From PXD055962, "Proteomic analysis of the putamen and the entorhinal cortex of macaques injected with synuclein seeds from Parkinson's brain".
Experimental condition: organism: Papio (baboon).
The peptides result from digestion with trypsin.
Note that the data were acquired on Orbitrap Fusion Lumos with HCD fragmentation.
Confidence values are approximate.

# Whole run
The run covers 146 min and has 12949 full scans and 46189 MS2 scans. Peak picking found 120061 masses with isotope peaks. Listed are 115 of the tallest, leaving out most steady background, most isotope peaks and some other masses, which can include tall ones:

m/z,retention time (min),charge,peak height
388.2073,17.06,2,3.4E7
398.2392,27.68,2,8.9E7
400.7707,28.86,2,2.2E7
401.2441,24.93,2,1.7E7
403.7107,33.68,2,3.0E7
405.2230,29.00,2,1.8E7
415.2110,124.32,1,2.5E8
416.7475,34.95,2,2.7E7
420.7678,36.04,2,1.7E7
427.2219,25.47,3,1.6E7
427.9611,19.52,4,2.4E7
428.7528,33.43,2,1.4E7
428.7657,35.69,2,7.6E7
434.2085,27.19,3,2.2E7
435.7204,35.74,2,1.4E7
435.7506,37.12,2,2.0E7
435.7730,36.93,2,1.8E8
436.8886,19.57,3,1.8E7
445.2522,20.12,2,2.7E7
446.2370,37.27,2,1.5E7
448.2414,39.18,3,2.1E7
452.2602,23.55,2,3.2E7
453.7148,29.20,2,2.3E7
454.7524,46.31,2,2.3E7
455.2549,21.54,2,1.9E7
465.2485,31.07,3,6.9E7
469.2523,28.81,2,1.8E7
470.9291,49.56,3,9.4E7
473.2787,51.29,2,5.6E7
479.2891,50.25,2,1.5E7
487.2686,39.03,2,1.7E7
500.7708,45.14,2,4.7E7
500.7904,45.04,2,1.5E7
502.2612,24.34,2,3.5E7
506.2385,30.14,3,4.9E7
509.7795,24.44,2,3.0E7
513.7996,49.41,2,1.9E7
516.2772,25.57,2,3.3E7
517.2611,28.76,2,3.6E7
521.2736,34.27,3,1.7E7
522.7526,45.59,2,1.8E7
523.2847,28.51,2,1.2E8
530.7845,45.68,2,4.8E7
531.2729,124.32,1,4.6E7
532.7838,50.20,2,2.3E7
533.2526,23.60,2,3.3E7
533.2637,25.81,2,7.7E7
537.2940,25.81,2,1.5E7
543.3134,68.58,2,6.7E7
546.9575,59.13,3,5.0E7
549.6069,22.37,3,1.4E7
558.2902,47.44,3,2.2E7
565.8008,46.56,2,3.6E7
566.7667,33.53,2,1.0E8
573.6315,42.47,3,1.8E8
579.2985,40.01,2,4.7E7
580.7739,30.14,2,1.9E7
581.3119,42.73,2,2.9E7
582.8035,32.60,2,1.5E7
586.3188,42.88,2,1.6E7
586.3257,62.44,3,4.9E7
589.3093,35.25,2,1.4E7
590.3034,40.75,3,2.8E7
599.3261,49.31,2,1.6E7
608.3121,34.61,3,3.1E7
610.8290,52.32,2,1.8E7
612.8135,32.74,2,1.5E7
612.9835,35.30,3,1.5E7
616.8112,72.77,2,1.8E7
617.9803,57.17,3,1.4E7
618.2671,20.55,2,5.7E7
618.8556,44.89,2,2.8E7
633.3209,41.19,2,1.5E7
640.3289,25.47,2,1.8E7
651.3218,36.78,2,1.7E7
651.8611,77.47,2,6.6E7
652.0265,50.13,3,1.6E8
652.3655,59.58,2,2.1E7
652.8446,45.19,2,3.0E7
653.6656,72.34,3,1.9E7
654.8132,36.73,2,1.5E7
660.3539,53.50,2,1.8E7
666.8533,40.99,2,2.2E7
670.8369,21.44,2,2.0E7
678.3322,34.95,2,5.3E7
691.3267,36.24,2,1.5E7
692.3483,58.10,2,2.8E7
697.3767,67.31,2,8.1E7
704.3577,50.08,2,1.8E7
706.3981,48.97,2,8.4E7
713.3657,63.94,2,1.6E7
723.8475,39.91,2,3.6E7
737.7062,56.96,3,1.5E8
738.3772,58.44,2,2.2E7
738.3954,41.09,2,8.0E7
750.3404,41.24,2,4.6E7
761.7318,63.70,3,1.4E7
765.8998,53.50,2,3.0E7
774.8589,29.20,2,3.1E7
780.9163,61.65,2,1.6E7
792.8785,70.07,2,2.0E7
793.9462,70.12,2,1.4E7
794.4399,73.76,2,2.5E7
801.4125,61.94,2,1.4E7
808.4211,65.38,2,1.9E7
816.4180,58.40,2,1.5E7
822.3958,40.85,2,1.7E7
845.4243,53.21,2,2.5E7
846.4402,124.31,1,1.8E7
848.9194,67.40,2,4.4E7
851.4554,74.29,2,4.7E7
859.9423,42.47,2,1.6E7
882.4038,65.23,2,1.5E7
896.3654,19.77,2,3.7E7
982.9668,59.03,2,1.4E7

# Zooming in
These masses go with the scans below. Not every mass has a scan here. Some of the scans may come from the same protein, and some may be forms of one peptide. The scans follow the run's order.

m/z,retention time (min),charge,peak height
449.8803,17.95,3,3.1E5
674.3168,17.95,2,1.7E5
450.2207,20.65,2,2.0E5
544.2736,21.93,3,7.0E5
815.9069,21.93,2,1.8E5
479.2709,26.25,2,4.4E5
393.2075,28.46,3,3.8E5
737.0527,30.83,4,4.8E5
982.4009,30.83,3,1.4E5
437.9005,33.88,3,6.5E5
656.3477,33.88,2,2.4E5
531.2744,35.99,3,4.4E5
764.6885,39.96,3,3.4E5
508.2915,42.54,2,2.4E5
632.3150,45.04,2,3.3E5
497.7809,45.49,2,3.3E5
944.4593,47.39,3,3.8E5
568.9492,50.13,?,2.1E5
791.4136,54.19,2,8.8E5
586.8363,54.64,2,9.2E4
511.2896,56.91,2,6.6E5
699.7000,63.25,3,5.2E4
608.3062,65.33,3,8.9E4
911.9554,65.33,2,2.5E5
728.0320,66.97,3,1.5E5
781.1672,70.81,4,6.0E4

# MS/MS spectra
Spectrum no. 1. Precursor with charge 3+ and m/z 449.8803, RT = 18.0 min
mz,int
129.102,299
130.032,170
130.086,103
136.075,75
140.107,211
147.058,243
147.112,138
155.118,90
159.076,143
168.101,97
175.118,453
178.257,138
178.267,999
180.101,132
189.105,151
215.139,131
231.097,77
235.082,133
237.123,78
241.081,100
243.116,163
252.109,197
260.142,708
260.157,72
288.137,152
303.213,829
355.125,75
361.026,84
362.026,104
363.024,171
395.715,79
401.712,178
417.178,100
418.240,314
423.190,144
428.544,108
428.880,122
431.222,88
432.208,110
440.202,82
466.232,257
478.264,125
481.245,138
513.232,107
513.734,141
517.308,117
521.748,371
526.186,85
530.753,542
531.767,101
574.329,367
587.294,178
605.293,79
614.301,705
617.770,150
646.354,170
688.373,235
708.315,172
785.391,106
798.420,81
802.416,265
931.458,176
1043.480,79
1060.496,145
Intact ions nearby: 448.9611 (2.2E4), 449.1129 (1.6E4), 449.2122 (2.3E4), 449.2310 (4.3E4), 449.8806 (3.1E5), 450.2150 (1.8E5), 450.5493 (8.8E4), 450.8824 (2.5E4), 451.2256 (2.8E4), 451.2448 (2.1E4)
Candidates, best first: {"C[Propionamide]LEENNGVDKR": "high"}
Protein: Amino acid transporter (SLC1A3, A0A2I3LY38, Papio anubis)
Fragment ions:
mz,ion
147.058,a1
175.118,y1
260.142,a2
288.137,b2
303.213,y2
401.712,y7++
417.178,b3
418.240,y3
466.232,y8++
517.308,y4
521.748,y9-H2O++
530.753,y9++
574.329,y5
587.294,y10++
688.373,y6
785.391,y7-NH3
802.416,y7
931.458,y8
1043.480,y9-NH3
1060.496,y9

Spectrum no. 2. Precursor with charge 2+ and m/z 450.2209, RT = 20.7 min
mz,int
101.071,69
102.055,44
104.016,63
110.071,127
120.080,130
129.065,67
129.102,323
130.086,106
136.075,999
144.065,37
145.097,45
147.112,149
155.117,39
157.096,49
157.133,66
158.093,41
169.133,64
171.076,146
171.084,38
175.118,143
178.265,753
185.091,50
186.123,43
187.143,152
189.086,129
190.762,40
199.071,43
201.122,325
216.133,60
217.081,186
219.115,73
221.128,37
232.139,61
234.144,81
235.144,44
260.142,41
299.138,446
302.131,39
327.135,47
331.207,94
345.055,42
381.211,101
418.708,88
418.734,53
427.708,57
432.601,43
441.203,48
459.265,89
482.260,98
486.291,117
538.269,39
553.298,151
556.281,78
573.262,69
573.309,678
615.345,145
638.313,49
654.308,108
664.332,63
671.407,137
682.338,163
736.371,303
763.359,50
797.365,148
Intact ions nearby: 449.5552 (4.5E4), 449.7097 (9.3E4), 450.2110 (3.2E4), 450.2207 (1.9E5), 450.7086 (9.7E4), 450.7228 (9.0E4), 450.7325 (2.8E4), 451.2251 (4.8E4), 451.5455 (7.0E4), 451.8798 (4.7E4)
Candidates, best first: {"YYNQVGR": "very high"}
Protein: Ferrochelatase (FECH, A0A096MPX9, Papio anubis)
Fragment ions:
mz,ion
101.071,imm Q
136.075,imm Y
158.093,y1-NH3
175.118,y1
232.139,y2
299.138,a2
327.135,b2
331.207,y3
459.265,y4
556.281,y5-NH3
573.309,y5
736.371,y6

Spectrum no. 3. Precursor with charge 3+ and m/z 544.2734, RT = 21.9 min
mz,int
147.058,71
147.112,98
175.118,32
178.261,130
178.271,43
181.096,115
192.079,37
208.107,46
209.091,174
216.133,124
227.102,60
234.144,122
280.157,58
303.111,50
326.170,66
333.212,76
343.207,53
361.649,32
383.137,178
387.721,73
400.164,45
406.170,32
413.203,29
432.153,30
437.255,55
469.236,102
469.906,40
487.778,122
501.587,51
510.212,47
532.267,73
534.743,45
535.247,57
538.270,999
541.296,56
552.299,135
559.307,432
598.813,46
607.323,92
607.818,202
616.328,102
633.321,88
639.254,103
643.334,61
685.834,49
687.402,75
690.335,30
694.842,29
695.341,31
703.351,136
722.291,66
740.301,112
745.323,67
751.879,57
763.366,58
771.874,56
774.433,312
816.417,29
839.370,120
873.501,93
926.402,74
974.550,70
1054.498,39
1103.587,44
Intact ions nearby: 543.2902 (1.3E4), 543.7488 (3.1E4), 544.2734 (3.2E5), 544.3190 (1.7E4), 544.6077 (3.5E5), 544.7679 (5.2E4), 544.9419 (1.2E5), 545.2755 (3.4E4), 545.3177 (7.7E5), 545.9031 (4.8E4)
Candidates, best first: {"QPC[Propionamide]QETVSKPEVSK": "high"}
Protein: Proline rich transmembrane protein 2 (PRRT2, A0A096NMJ3, Papio anubis)
Fragment ions:
mz,ion
147.112,y1
208.107,b2-H2O
209.091,b2-NH3
216.133,y2-H2O
227.102,internal PE
234.144,y2
280.157,y5++
303.111,internal C[Propionamide]Q
326.170,internal PEV
333.212,y3
383.137,b3-NH3
387.721,y7++
400.164,b3
413.203,internal PEVS
432.153,internal C[Propionamide]QE
437.255,y8++
469.236,y12+++
487.778,y9++
501.587,y13+++
510.212,b4-H2O
538.270,prec-H2O+++
541.296,y5-H2O
552.299,y10++
559.307,y5
607.323,y11-H2O++
607.818,y11-NH3++
616.328,y11++
639.254,b5-H2O
687.402,y6
690.335,b12-H2O++
694.842,y12-NH3++
695.341,y12-NH3++ isotope
703.351,y12++
740.301,b6-H2O
751.879,y13++
774.433,y7
839.370,b7-H2O
873.501,y8
926.402,b8-H2O
974.550,y9
1054.498,b9-H2O
1103.587,y10

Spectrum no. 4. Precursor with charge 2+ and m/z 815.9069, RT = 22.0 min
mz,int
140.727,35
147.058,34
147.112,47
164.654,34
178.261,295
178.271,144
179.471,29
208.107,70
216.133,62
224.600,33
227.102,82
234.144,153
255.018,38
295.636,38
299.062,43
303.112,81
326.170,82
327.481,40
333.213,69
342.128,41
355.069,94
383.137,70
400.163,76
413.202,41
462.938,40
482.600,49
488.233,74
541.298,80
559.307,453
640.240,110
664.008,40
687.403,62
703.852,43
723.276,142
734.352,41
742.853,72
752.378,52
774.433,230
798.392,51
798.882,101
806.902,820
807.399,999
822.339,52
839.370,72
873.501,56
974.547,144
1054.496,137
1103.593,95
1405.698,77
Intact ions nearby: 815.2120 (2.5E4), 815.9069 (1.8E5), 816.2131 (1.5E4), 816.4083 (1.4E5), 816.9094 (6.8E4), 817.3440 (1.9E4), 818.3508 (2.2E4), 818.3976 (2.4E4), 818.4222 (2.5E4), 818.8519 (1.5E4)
Same neutral mass as scan 3, in a different charge state and at about the same time. The peaks in common include scan 3's y2, y3, y5, y6, y7, y8, y9 and y10.
Candidates, best first: {"QPC[Propionamide]QETVSKPEVSK": "high"}
Protein: Proline rich transmembrane protein 2 (PRRT2, A0A096NMJ3, Papio anubis)
Fragment ions:
mz,ion
147.112,y1
208.107,b2-H2O
216.133,y2-H2O
227.102,internal PE
234.144,y2
303.112,internal C[Propionamide]Q
326.170,internal PEV
333.213,y3
383.137,b3-NH3
400.163,b3
413.202,internal PEVS
541.298,y5-H2O
559.307,y5
640.240,b5-NH3
687.403,y6
742.853,b13++
774.433,y7
806.902,prec-H2O++
807.399,prec-NH3++
839.370,b7-H2O
873.501,y8
974.547,y9
1054.496,b9-H2O
1103.593,y10
1405.698,y12

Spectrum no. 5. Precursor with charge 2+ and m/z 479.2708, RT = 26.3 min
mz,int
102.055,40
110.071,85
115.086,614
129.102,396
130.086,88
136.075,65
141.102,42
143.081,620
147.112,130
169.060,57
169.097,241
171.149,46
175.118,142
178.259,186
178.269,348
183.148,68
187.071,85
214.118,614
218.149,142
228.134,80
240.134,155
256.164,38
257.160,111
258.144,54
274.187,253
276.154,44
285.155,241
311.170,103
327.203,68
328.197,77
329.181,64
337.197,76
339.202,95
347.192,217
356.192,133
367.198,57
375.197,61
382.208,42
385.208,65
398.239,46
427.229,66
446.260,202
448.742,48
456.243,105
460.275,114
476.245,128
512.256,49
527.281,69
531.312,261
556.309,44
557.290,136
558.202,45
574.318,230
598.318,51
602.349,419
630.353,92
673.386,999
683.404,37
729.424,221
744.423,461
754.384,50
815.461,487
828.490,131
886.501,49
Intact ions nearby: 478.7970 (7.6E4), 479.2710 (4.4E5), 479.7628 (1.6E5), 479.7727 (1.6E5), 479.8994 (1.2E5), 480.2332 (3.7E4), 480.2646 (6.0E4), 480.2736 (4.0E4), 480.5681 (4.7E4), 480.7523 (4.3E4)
Candidates, best first: {"AAAAAAALEAK": "very high"}
Protein: Large ribosomal subunit protein uL4 (A0A096NMF2, Papio anubis)
Fragment ions:
mz,ion
102.055,imm E
115.086,a2
129.102,y1-H2O
130.086,y1-NH3
143.081,b2
147.112,y1
214.118,b3
218.149,y2
256.164,internal AAL
257.160,a4
285.155,b4
327.203,internal AAAL
328.197,a5
329.181,y3-H2O
337.197,y7++
347.192,y3
356.192,b5
385.208,internal AALE
427.229,b6
460.275,y4
531.312,y5
602.349,y6
673.386,y7
744.423,y8
815.461,y9
886.501,y10

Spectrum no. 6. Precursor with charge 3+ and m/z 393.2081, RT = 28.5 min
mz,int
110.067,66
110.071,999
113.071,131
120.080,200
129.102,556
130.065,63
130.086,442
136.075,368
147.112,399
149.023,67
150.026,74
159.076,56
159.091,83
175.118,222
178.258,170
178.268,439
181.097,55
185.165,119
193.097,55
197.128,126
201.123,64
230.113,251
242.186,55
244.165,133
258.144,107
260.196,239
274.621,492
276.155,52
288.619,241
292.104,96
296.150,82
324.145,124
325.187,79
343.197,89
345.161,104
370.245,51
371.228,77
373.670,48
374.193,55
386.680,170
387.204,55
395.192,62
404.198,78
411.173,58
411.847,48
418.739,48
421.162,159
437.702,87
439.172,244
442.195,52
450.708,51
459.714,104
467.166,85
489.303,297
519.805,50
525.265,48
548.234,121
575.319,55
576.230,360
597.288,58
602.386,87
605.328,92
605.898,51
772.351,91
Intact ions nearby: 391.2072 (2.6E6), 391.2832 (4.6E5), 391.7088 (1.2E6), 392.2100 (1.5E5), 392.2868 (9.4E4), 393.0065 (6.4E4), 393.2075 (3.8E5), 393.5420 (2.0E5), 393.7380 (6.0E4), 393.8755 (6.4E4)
Candidates, best first: {"HWDHLTQIK": "very high"}
Protein: Enoyl-CoA hydratase, mitochondrial (ECHS1, A0A096NSZ6, Papio anubis)
Fragment ions:
mz,ion
110.071,imm H
129.102,y1-H2O
130.086,y1-NH3
147.112,y1
159.091,imm W
230.113,internal TQ
242.186,y2-H2O
260.196,y2
288.619,b4++
296.150,a2
324.145,b2
325.187,internal LTQ-H2O
343.197,internal LTQ
345.161,b5++
370.245,y3-H2O
371.228,y3-NH3
386.680,b6-H2O++
387.204,prec-H2O+++
411.173,a3
421.162,b3-H2O
439.172,b3
450.708,b7-H2O++
459.714,b7++
489.303,y4
548.234,a4
576.230,b4
602.386,y5
772.351,b6-H2O

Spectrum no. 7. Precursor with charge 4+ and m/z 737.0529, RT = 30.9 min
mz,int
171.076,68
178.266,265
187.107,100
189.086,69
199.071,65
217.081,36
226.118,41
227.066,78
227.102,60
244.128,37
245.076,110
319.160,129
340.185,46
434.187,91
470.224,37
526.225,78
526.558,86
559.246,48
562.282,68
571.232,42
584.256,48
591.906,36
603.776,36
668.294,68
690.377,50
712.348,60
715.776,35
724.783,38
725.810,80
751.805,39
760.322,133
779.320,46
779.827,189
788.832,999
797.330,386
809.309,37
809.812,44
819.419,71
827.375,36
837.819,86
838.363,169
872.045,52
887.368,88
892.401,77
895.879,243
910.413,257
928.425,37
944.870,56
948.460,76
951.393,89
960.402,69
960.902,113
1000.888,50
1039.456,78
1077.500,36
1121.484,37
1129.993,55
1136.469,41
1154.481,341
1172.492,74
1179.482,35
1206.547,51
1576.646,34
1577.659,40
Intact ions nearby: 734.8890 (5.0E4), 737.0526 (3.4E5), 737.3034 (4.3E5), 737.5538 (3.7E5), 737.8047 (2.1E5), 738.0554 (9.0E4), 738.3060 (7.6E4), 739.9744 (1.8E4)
Candidates, best first: {"ESEDKPEIEDVGS[Phospho]DEEEEEKKDGDK": "very high"}
Protein: Heat shock protein 90 alpha family class A member 1 (HSP90AA1, A0A096NJT7, Papio anubis)
Fragment ions:
mz,ion
189.086,a2
199.071,b2-H2O
217.081,b2
227.066,internal ED-H2O
227.102,internal PE
244.128,y2-H2O
245.076,internal ED
319.160,y3
340.185,internal PEI
434.187,y4
470.224,internal EDKP
562.282,y5
571.232,b5-H2O
584.256,internal PEIED
591.906,y15+++
603.776,y10++
668.294,y11++
690.377,y6
725.810,y12++
760.322,y13-H3PO4++
788.832,y14-H3PO4++
797.330,b7-H2O
809.309,y13++
809.812,y13++ isotope
819.419,y7
837.819,y14++
838.363,y15-H3PO4++
895.879,y16-H3PO4++
910.413,b8-H2O
928.425,b8
944.870,y16++
948.460,y8
960.402,y17-H3PO4++
960.902,y17-H3PO4++ isotope
1039.456,b9-H2O
1077.500,y9
1129.993,y20-H3PO4++
1154.481,b10-H2O
1172.492,b10
1206.547,y10
1576.646,y14-H3PO4
1577.659,y14-H3PO4 isotope

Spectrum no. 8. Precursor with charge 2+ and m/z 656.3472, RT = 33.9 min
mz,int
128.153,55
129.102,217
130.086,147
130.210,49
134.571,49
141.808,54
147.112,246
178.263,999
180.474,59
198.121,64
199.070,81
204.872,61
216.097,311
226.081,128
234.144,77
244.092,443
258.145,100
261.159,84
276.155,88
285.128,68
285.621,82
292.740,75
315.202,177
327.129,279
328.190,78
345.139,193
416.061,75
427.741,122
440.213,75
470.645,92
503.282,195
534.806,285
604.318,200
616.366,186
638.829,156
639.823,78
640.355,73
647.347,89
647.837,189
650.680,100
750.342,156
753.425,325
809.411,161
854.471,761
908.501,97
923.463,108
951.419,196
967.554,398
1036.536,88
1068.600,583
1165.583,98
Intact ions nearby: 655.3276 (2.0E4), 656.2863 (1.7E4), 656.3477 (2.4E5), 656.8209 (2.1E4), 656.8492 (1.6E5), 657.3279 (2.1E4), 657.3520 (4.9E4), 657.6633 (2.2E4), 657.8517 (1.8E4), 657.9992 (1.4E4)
Candidates, best first: {"NETLTHLNLEK": "very high"}
Protein: Protein FAM162A (FAM162A, A0A8I5N7C8, Papio anubis)
Fragment ions:
mz,ion
129.102,y1-H2O
130.086,y1-NH3
147.112,y1
216.097,a2
226.081,b2-H2O
244.092,b2
258.145,y2-H2O
276.155,y2
327.129,b3-H2O
345.139,b3
427.741,y7++
440.213,b4-H2O
503.282,y4
534.806,y9++
616.366,y5
647.347,prec-H2O++
647.837,prec-NH3++
753.425,y6
809.411,b7
854.471,y7
923.463,b8
967.554,y8
1036.536,b9
1068.600,y9
1165.583,b10

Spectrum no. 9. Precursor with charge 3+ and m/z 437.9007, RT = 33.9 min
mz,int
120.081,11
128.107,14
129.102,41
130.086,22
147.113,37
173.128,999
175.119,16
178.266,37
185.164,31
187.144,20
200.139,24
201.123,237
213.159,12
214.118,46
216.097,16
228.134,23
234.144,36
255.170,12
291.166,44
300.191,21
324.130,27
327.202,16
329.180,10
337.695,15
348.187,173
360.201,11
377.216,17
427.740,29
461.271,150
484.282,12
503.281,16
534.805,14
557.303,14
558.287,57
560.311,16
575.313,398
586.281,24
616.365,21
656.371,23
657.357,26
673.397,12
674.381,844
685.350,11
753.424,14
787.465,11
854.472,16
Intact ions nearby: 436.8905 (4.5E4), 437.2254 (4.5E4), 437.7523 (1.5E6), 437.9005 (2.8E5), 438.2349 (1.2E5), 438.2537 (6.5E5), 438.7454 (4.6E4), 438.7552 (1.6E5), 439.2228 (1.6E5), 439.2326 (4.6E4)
The same neutral mass as scan 8, at another charge and at about the same time. Shared peaks include that scan's y1, y4, y5, y6, y7, y7++ and y9++.
Candidates, best first: {"NETLTHLNLEK": "high"}
Protein: Protein FAM162A (FAM162A, A0A8I5N7C8, Papio anubis)
Fragment ions:
mz,ion
129.102,y1-H2O
130.086,y1-NH3
147.113,y1
216.097,a2
377.216,y6++
427.740,y7++
484.282,y8++
503.281,y4
534.805,y9++
616.365,y5
753.424,y6
854.472,y7

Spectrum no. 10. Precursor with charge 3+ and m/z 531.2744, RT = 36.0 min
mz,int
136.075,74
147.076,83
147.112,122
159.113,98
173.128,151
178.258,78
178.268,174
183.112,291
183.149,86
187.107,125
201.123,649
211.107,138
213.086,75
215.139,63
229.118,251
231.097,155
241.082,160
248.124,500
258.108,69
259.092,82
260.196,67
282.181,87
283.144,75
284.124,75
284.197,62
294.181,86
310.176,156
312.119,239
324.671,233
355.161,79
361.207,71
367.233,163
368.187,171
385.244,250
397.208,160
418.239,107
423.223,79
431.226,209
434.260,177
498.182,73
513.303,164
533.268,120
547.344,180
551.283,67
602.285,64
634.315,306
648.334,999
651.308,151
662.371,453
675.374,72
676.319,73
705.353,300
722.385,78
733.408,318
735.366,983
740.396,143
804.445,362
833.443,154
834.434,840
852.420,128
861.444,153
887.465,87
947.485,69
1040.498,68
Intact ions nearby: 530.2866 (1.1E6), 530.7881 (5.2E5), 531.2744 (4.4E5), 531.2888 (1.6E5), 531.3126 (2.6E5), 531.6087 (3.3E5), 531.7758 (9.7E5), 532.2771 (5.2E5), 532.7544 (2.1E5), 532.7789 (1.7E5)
Candidates, best first: {"KLFYSTFATDDRK": "high"}
Protein: Enoyl-CoA hydratase, mitochondrial (ECHS1, A0A096NSZ6, Papio anubis)
Fragment ions:
mz,ion
136.075,imm Y
147.112,y1
418.239,y3
533.268,y4
602.285,y10++
634.315,y5
705.353,y6
722.385,b6-H2O
740.396,b6
852.420,y7
887.465,b7
1040.498,y9
Likely co-fragmented peptide: EVVSPQEFK/2 at m/z 531.78, with b2 229.118, y2 294.181, y3 423.223, y4 551.283, y5 648.334, y6 735.366, y7 834.434

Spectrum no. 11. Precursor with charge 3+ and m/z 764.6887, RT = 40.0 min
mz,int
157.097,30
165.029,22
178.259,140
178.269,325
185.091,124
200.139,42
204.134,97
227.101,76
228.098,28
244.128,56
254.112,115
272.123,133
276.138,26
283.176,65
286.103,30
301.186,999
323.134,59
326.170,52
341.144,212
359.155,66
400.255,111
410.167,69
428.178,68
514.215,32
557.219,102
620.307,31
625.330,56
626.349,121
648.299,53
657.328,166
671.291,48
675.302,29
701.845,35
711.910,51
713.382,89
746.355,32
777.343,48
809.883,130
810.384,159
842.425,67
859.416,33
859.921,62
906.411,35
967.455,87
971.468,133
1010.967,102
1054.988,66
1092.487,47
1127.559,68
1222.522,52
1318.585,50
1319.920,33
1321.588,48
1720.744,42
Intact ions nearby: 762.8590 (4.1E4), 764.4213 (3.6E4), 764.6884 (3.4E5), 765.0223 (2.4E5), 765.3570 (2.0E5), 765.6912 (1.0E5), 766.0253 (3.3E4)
Candidates, best first: {"[Acetyl]-AASSSEVSEM[Oxidation]KGVEESPEVPGK": "very high"}
Protein: Proline rich transmembrane protein 2 (PRRT2, A0A096NMJ3, Papio anubis)
Fragment ions:
mz,ion
157.097,a2
185.091,b2
204.134,y2
227.101,internal PE
244.128,a3
254.112,b3-H2O
272.123,b3
276.138,internal M[Oxidation]K
283.176,y3-H2O
301.186,y3
326.170,internal PEV
341.144,b4-H2O
359.155,b4
400.255,y4
428.178,b5-H2O
557.219,b6-H2O
626.349,y6
701.845,y13++
713.382,y7
809.883,y15++
810.384,y15++ isotope
842.425,y8
859.416,y16++
859.921,y16++ isotope
967.455,y18++
971.468,y9
1010.967,y19++
1127.559,y11
1222.522,b12
1321.588,b13

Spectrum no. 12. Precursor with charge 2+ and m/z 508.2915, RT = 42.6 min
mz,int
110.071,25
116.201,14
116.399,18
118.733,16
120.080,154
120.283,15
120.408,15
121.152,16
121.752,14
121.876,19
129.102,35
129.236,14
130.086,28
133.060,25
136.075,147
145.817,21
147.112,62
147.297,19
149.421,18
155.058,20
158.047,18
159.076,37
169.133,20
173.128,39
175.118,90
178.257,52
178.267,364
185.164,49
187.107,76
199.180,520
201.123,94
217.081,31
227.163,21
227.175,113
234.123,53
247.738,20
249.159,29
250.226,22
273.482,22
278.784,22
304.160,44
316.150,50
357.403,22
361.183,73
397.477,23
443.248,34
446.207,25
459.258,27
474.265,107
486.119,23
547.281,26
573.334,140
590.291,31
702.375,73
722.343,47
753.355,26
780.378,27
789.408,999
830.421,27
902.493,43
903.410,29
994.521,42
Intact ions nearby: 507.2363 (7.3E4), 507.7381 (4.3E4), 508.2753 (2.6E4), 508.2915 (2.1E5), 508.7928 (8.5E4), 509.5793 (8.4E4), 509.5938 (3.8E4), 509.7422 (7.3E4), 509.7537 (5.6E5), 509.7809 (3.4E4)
Candidates, best first: {"LISEVIGER": "very high"}
Protein: Glycerol-3-phosphate dehydrogenase [NAD(+)] (GPD1, A0A096N5Z3, Papio anubis)
Fragment ions:
mz,ion
173.128,internal IS-CO
175.118,y1
199.180,a2
201.123,internal IS
217.081,internal SE
227.175,b2
304.160,y2
316.150,internal SEV
361.183,y3
443.248,b4
474.265,y4
573.334,y5
702.375,y6
789.408,y7
902.493,y8

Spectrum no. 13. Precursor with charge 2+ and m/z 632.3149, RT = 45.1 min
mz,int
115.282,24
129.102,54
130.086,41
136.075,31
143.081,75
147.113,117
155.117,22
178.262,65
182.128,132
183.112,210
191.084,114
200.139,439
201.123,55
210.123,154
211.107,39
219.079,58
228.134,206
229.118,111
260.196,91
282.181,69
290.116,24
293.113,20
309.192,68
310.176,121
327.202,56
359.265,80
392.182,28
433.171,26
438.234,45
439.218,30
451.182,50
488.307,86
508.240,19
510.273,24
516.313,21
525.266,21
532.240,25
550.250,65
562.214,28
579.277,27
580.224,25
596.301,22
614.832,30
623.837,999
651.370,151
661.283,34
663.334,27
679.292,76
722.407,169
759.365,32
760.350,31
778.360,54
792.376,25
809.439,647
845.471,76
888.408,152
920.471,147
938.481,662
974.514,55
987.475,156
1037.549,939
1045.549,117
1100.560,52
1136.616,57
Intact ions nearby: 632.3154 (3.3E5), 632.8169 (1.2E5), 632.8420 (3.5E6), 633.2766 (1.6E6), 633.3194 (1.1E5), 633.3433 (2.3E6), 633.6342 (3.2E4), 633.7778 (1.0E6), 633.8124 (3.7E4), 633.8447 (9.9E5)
Candidates, best first: {"SMAEDTINAAIK": "high"}
Protein: Glycerol-3-phosphate dehydrogenase (GPD2, A0A8I5NQ91, Papio anubis)
Fragment ions:
mz,ion
129.102,y1-H2O
130.086,y1-NH3
147.113,y1
191.084,a2
219.079,b2
260.196,y2
290.116,b3
516.313,y5
845.471,y8
974.514,y9
1045.549,y10

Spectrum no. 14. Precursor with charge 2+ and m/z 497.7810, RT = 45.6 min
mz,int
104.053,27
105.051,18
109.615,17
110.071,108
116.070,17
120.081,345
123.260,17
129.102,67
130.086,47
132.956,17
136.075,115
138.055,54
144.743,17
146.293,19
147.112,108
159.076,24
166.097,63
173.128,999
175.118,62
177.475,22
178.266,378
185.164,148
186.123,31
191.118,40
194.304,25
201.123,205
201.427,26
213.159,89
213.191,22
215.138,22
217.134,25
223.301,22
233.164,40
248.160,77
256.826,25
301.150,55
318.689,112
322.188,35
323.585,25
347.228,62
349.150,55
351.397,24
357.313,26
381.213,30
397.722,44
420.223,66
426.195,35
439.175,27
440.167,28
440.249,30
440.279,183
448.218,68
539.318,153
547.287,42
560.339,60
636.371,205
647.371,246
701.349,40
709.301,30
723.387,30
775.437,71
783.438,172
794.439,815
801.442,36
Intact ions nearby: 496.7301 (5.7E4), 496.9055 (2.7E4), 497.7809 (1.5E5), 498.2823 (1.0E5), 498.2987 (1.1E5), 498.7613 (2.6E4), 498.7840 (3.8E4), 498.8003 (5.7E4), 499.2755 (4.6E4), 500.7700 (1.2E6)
Candidates, best first: {"SLFSNVVTK": "very high"}
Protein: Bifunctional purine biosynthesis protein ATIC (ATIC, A0A096NWB8, Papio anubis)
Fragment ions:
mz,ion
120.081,imm F
129.102,y1-H2O
130.086,y1-NH3
147.112,y1
173.128,a2
201.123,b2
215.138,y4-NH3++
248.160,y2
301.150,internal SNV
347.228,y3
349.150,internal FSN
397.722,y7++
448.218,internal FSNV
560.339,y5
647.371,y6
794.439,y7

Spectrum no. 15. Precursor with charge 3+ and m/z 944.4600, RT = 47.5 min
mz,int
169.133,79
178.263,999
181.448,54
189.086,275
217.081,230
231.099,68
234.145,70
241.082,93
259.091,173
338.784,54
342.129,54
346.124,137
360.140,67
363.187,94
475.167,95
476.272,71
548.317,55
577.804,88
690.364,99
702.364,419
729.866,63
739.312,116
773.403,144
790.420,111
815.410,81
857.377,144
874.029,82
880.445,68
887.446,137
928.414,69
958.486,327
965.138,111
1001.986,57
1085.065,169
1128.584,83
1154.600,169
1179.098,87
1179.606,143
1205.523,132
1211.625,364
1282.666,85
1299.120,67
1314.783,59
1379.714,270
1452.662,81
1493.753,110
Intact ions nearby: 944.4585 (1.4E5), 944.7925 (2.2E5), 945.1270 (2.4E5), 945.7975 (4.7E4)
Candidates, best first: {"SEEETSPLVTHQNPAGPVANAPELESK": "very high"}
Protein: Amino acid transporter (SLC1A4, A0A096P070, Papio anubis)
Fragment ions:
mz,ion
189.086,a2
217.081,b2
231.099,internal ET
234.145,y2
241.082,internal EE-H2O
259.091,internal EE
342.129,internal EET-H2O
346.124,b3
360.140,internal EET
363.187,y3
475.167,b4
476.272,y4
548.317,internal PLVTH
577.804,y11++
690.364,y14++
702.364,y6
773.403,y7
887.446,y8
958.486,y9
1085.065,y21++
1128.584,y22++
1154.600,y11
1179.098,y23++
1179.606,y23++ isotope
1211.625,y12
1282.666,y13
1379.714,y14
1452.662,b13
1493.753,y15

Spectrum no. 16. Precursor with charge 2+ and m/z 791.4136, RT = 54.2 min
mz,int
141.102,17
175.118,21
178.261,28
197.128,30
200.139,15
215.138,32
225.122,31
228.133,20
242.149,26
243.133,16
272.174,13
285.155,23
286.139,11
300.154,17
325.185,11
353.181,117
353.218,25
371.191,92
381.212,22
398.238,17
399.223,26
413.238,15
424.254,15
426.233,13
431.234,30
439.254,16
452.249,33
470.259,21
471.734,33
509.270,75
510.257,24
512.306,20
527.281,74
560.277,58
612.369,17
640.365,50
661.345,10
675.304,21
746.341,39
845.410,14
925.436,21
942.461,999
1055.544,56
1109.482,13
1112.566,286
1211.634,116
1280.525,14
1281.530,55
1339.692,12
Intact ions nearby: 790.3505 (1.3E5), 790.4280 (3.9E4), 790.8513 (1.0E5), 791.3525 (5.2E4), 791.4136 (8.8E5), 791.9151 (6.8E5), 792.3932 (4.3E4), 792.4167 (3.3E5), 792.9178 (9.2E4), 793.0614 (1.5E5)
Candidates, best first: {"ELQVGIPVADEAGQR": "very high"}
Protein: Sidoreflexin (SFXN3, A0A096P6B1, Papio anubis)
Fragment ions:
mz,ion
175.118,y1
197.128,internal PV
200.139,internal QV-CO
215.138,a2
225.122,b2-H2O
228.133,internal QV
242.149,internal LQ
243.133,b2
285.155,internal QVG
286.139,internal VAD
353.181,b3-H2O
371.191,b3
398.238,internal LQVG
431.234,y4
452.249,b4-H2O
470.259,b4
471.734,y9++
509.270,b5-H2O
510.257,b5-NH3
527.281,b5
560.277,y5
612.369,a6
640.365,b6
661.345,y13-H2O++
675.304,y6
746.341,y7
845.410,y8
925.436,y9-NH3
942.461,y9
1055.544,y10
1112.566,y11
1211.634,y12
1339.692,y13

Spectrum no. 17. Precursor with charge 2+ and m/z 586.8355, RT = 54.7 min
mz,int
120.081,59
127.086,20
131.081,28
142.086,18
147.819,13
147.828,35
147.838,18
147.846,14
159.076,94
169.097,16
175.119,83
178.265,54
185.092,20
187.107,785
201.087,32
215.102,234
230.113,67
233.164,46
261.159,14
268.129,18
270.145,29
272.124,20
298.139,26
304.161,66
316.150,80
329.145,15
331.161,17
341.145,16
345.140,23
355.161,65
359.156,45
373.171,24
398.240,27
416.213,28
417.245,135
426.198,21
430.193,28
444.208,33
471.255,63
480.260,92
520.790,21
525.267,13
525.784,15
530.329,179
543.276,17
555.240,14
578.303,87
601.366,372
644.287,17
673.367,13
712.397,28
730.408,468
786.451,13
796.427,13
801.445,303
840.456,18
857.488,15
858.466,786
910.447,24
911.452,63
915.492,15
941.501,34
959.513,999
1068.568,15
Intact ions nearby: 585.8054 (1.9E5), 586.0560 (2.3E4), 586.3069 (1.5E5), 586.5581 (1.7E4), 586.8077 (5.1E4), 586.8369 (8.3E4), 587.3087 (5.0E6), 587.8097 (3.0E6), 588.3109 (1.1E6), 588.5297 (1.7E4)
Candidates, best first: {"TTLAIFQPPGK": "moderate"}
Protein: CACN subunit beta associated regulatory protein (A0A2I3M2F3, Papio anubis), if the peptide is right
Fragment ions:
mz,ion
120.081,imm F
185.092,b2-H2O
187.107,y2-NH3
398.240,y4
673.367,y6
786.451,y7
840.456,y8-NH3
857.488,y8
Likely co-fragmented peptide: DVTGAEALLER/2 at m/z 587.31, with y1 175.119, b2 215.102, y2 304.161, b3 316.150, b4 373.171, y3 417.245, b5 444.208, y4 530.329, y5 601.366, b7 644.287, y6 730.408, y7 801.445, y8 858.466, y9 959.513

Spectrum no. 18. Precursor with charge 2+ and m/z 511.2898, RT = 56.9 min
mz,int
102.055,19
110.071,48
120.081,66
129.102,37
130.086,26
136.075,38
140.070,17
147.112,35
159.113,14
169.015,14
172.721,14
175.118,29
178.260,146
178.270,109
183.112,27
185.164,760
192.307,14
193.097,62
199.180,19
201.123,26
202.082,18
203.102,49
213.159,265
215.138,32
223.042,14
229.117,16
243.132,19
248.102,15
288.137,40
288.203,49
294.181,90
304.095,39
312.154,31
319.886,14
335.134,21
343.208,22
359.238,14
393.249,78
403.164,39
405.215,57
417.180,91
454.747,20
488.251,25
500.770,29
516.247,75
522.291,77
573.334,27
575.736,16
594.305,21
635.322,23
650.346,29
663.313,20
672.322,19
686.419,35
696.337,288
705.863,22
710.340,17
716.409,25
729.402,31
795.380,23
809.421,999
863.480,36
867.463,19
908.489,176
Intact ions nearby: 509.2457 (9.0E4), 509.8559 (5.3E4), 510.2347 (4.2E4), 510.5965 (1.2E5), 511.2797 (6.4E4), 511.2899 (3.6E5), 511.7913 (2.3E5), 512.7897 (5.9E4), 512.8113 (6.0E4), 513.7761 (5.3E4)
Candidates, best first: {"LVLC[Propionamide]EVFK": "high"}
Protein: Glutamine synthetase (GLUL, A0A096NYR4, Papio anubis)
Fragment ions:
mz,ion
102.055,imm E
120.081,imm F
129.102,y1-H2O
130.086,y1-NH3
147.112,y1
185.164,a2
201.123,internal EV-CO
213.159,b2
229.117,internal EV
288.137,internal LC[Propionamide]
294.181,y2
304.095,internal C[Propionamide]E
393.249,y3
403.164,internal C[Propionamide]EV
405.215,y6++
417.180,internal LC[Propionamide]E
454.747,y7++
516.247,internal VLC[Propionamide]E
522.291,y4
696.337,y5
809.421,y6
908.489,y7

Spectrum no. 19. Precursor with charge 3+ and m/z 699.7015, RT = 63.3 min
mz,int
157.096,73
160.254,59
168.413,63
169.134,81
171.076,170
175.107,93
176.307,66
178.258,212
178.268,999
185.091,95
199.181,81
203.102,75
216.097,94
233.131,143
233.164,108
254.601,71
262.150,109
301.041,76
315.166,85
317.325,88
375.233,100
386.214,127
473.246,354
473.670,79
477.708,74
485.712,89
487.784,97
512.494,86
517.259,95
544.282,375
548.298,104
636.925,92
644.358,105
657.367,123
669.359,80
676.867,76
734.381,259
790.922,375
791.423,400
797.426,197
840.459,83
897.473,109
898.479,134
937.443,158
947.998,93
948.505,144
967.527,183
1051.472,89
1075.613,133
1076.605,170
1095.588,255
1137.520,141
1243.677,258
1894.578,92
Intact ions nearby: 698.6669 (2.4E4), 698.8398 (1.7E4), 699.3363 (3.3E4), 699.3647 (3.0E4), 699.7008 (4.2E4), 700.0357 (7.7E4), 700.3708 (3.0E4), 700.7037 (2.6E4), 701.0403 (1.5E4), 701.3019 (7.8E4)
Candidates, best first: {"TTTNVLGDSLGAGIVEH[Carbamidomethyl]LSR": "moderate", "TTTNVLGDSLGAGIVE[Carbamidomethyl]HLSR": "very low"}
The peaks do not settle the modification site.
Protein: Amino acid transporter (SLC1A3, A0A2I3LY38, Papio anubis), if the peptide is right
Fragment ions for the first candidate:
mz,ion
175.107,a2
185.091,b2-H2O
203.102,b2
262.150,y2
315.166,internal TNV
375.233,y3
517.259,b5
548.298,y10++
669.359,b7-H2O
734.381,y14++
790.922,y15++
791.423,y15++ isotope
797.426,y6
840.459,y16++
897.473,y17++
947.998,y18++
948.505,y18++ isotope
967.527,y8
1095.588,y10

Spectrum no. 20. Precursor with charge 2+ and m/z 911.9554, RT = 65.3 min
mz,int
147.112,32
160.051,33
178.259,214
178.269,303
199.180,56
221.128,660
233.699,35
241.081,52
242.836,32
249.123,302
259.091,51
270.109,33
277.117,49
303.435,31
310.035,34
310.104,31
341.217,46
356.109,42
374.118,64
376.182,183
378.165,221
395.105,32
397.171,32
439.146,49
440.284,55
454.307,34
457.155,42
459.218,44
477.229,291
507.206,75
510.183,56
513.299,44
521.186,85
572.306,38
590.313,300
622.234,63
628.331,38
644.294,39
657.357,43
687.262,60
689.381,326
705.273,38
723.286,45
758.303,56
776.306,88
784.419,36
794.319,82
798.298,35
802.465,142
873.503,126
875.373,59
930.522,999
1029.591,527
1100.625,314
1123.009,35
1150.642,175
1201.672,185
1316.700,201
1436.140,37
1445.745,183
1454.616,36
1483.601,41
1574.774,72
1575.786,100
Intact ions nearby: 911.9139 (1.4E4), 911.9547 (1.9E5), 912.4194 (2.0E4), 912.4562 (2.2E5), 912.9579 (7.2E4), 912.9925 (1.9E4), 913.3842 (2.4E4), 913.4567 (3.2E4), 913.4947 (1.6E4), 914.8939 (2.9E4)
Candidates, best first: {"TFEEDTAVGAIVLTGGDK": "very high"}
Protein: Enoyl-CoA hydratase, mitochondrial (ECHS1, A0A096NSZ6, Papio anubis)
Fragment ions:
mz,ion
147.112,y1
221.128,a2
241.081,internal EE-H2O
249.123,b2
259.091,internal EE
277.117,internal FE
341.217,internal VGAI
356.109,internal EED-H2O
374.118,internal EED
376.182,y4
378.165,b3
459.218,y5-H2O
477.229,y5
507.206,b4
521.186,internal FEED
572.306,y6-H2O
590.313,y6
622.234,b5
689.381,y7
705.273,b6-H2O
723.286,b6
776.306,b7-H2O
794.319,b7
802.465,y8
873.503,y9
875.373,b8-H2O
930.522,y10
1029.591,y11
1100.625,y12
1201.672,y13
1316.700,y14
1445.745,y15
1574.774,y16
1575.786,y16 isotope

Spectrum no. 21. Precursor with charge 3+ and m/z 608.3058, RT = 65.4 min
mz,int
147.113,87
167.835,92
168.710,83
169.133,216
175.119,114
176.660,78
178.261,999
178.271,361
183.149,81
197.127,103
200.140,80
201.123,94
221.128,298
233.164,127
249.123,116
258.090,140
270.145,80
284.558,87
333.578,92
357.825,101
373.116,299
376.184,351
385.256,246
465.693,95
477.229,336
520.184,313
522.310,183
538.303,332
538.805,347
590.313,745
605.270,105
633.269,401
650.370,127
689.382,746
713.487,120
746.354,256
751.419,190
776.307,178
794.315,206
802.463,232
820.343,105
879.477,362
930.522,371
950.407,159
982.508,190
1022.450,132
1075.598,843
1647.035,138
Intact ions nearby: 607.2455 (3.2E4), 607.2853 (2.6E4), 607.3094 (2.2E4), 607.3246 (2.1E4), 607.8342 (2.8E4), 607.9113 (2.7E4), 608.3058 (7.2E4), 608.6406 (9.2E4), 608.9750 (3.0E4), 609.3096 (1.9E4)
Same neutral mass as scan 20, in a different charge state and at about the same time. The peaks in common include scan 20's b7, y1, y4, y5, y6, y7, y8 and y10.
Candidates, best first: {"TFEEDTAVGAIVLTGGDK": "very high"}
Protein: Enoyl-CoA hydratase, mitochondrial (ECHS1, A0A096NSZ6, Papio anubis)
Fragment ions:
mz,ion
147.113,y1
221.128,a2
249.123,b2
376.184,y4
477.229,y5
590.313,y6
689.382,y7
776.307,b7-H2O
794.315,b7
802.463,y8
930.522,y10
950.407,b9

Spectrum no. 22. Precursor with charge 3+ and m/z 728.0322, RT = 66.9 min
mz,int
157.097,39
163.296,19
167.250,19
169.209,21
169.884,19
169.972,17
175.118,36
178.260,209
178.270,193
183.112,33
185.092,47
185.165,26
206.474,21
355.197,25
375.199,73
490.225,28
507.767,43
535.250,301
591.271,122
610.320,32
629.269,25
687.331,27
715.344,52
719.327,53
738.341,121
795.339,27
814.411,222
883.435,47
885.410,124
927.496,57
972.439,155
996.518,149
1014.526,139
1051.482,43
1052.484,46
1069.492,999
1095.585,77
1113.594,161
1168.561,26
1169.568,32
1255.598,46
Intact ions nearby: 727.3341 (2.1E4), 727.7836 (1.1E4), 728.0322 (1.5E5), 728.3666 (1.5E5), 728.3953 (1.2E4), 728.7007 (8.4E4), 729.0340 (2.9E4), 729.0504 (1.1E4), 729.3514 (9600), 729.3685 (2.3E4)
Candidates, best first: {"KPVTD[Methyl]C[Carbamidomethyl]VISVPSFFTDAER": "moderate", "K[Methyl]PVTDC[Carbamidomethyl]VISVPSFFTDAER": "very low"}
The peaks do not settle the modification site.
Protein: Heat shock protein 105 kDa (HSPH1, A0A096MWZ0, Papio anubis)
Fragment ions for the first candidate:
mz,ion
157.097,internal PS-CO
175.118,y1
185.092,internal PS
375.199,y3
490.225,y4
507.767,b9++
535.250,y9++
591.271,y5
715.344,b6
738.341,y6
814.411,b7
885.410,y7
927.496,b8
972.439,y8
996.518,b9-H2O
1014.526,b9
1051.482,y9-H2O
1052.484,y9-H2O isotope
1069.492,y9
1095.585,b10-H2O
1113.594,b10
1168.561,y10
1169.568,y10 isotope
1255.598,y11

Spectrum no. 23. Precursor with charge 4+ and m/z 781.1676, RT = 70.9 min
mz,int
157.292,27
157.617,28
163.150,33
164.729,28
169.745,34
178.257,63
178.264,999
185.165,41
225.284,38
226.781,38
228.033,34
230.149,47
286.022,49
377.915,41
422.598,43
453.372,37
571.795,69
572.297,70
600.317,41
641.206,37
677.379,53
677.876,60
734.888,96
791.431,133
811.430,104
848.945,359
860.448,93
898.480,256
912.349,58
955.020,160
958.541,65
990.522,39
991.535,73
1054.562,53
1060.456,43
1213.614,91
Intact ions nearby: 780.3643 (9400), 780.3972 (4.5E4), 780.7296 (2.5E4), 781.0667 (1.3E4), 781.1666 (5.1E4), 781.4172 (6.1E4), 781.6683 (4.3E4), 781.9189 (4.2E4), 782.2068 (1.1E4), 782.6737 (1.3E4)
Candidates, best first: {"KTPESFLGPNAALVDLDSLVSRPGPTPSGAK": "high"}
Protein: Epsin 1 (EPN1, A0A2I3MNB5, Papio anubis)
Fragment ions:
mz,ion
230.149,b2
571.795,b11++
572.297,b11++ isotope
677.379,y14++
677.876,y14++ isotope
734.888,y15++
791.431,y16++
811.430,y9
848.945,y17++
860.448,b8
898.480,y18++
955.020,y19++
1054.562,y11
1213.614,b12

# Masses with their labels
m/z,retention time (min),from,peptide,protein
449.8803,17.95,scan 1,C[Propionamide]LEENNGVDKR,SLC1A3
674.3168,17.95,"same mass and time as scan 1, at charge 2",C[Propionamide]LEENNGVDKR,SLC1A3
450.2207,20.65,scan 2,YYNQVGR,FECH
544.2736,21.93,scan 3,QPC[Propionamide]QETVSKPEVSK,PRRT2
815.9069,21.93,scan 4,QPC[Propionamide]QETVSKPEVSK,PRRT2
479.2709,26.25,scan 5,AAAAAAALEAK,Large ribosomal subunit protein uL4 (A0A096NMF2)
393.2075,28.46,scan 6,HWDHLTQIK,ECHS1
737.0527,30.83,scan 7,ESEDKPEIEDVGS[Phospho]DEEEEEKKDGDK,HSP90AA1
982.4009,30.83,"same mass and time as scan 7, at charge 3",ESEDKPEIEDVGS[Phospho]DEEEEEKKDGDK,HSP90AA1
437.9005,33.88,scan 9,NETLTHLNLEK,FAM162A
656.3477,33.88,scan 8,NETLTHLNLEK,FAM162A
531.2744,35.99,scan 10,KLFYSTFATDDRK,ECHS1
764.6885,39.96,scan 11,[Acetyl]-AASSSEVSEM[Oxidation]KGVEESPEVPGK,PRRT2
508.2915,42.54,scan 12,LISEVIGER,GPD1
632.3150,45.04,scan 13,SMAEDTINAAIK,GPD2
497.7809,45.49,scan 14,SLFSNVVTK,ATIC
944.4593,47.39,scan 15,SEEETSPLVTHQNPAGPVANAPELESK,SLC1A4
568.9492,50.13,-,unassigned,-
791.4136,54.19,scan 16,ELQVGIPVADEAGQR,SFXN3
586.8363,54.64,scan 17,TTLAIFQPPGK (uncertain),"CACN subunit beta associated regulatory protein (A0A2I3M2F3), if the peptide is right"
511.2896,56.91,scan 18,LVLC[Propionamide]EVFK,GLUL
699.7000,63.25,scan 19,TTTNVLGDSLGAGIVEH[Carbamidomethyl]LSR (uncertain),"SLC1A3, if the peptide is right"
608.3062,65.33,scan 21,TFEEDTAVGAIVLTGGDK,ECHS1
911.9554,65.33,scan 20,TFEEDTAVGAIVLTGGDK,ECHS1
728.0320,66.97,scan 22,KPVTD[Methyl]C[Carbamidomethyl]VISVPSFFTDAER (site uncertain),HSPH1
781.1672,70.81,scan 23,KTPESFLGPNAALVDLDSLVSRPGPTPSGAK,EPN1

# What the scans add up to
- Scans 3, 4 and 11: 2 peptides of Proline rich transmembrane protein 2 (PRRT2, A0A096NMJ3, Papio anubis). These scans cover residues 2-23 and 103-116 of its 394 residues.
- Scans 6, 10, 20 and 21: 3 peptides of Enoyl-CoA hydratase, mitochondrial (ECHS1, A0A096NSZ6, Papio anubis). These scans cover residues 36-53, 80-88 and 222-234 of its 251 residues.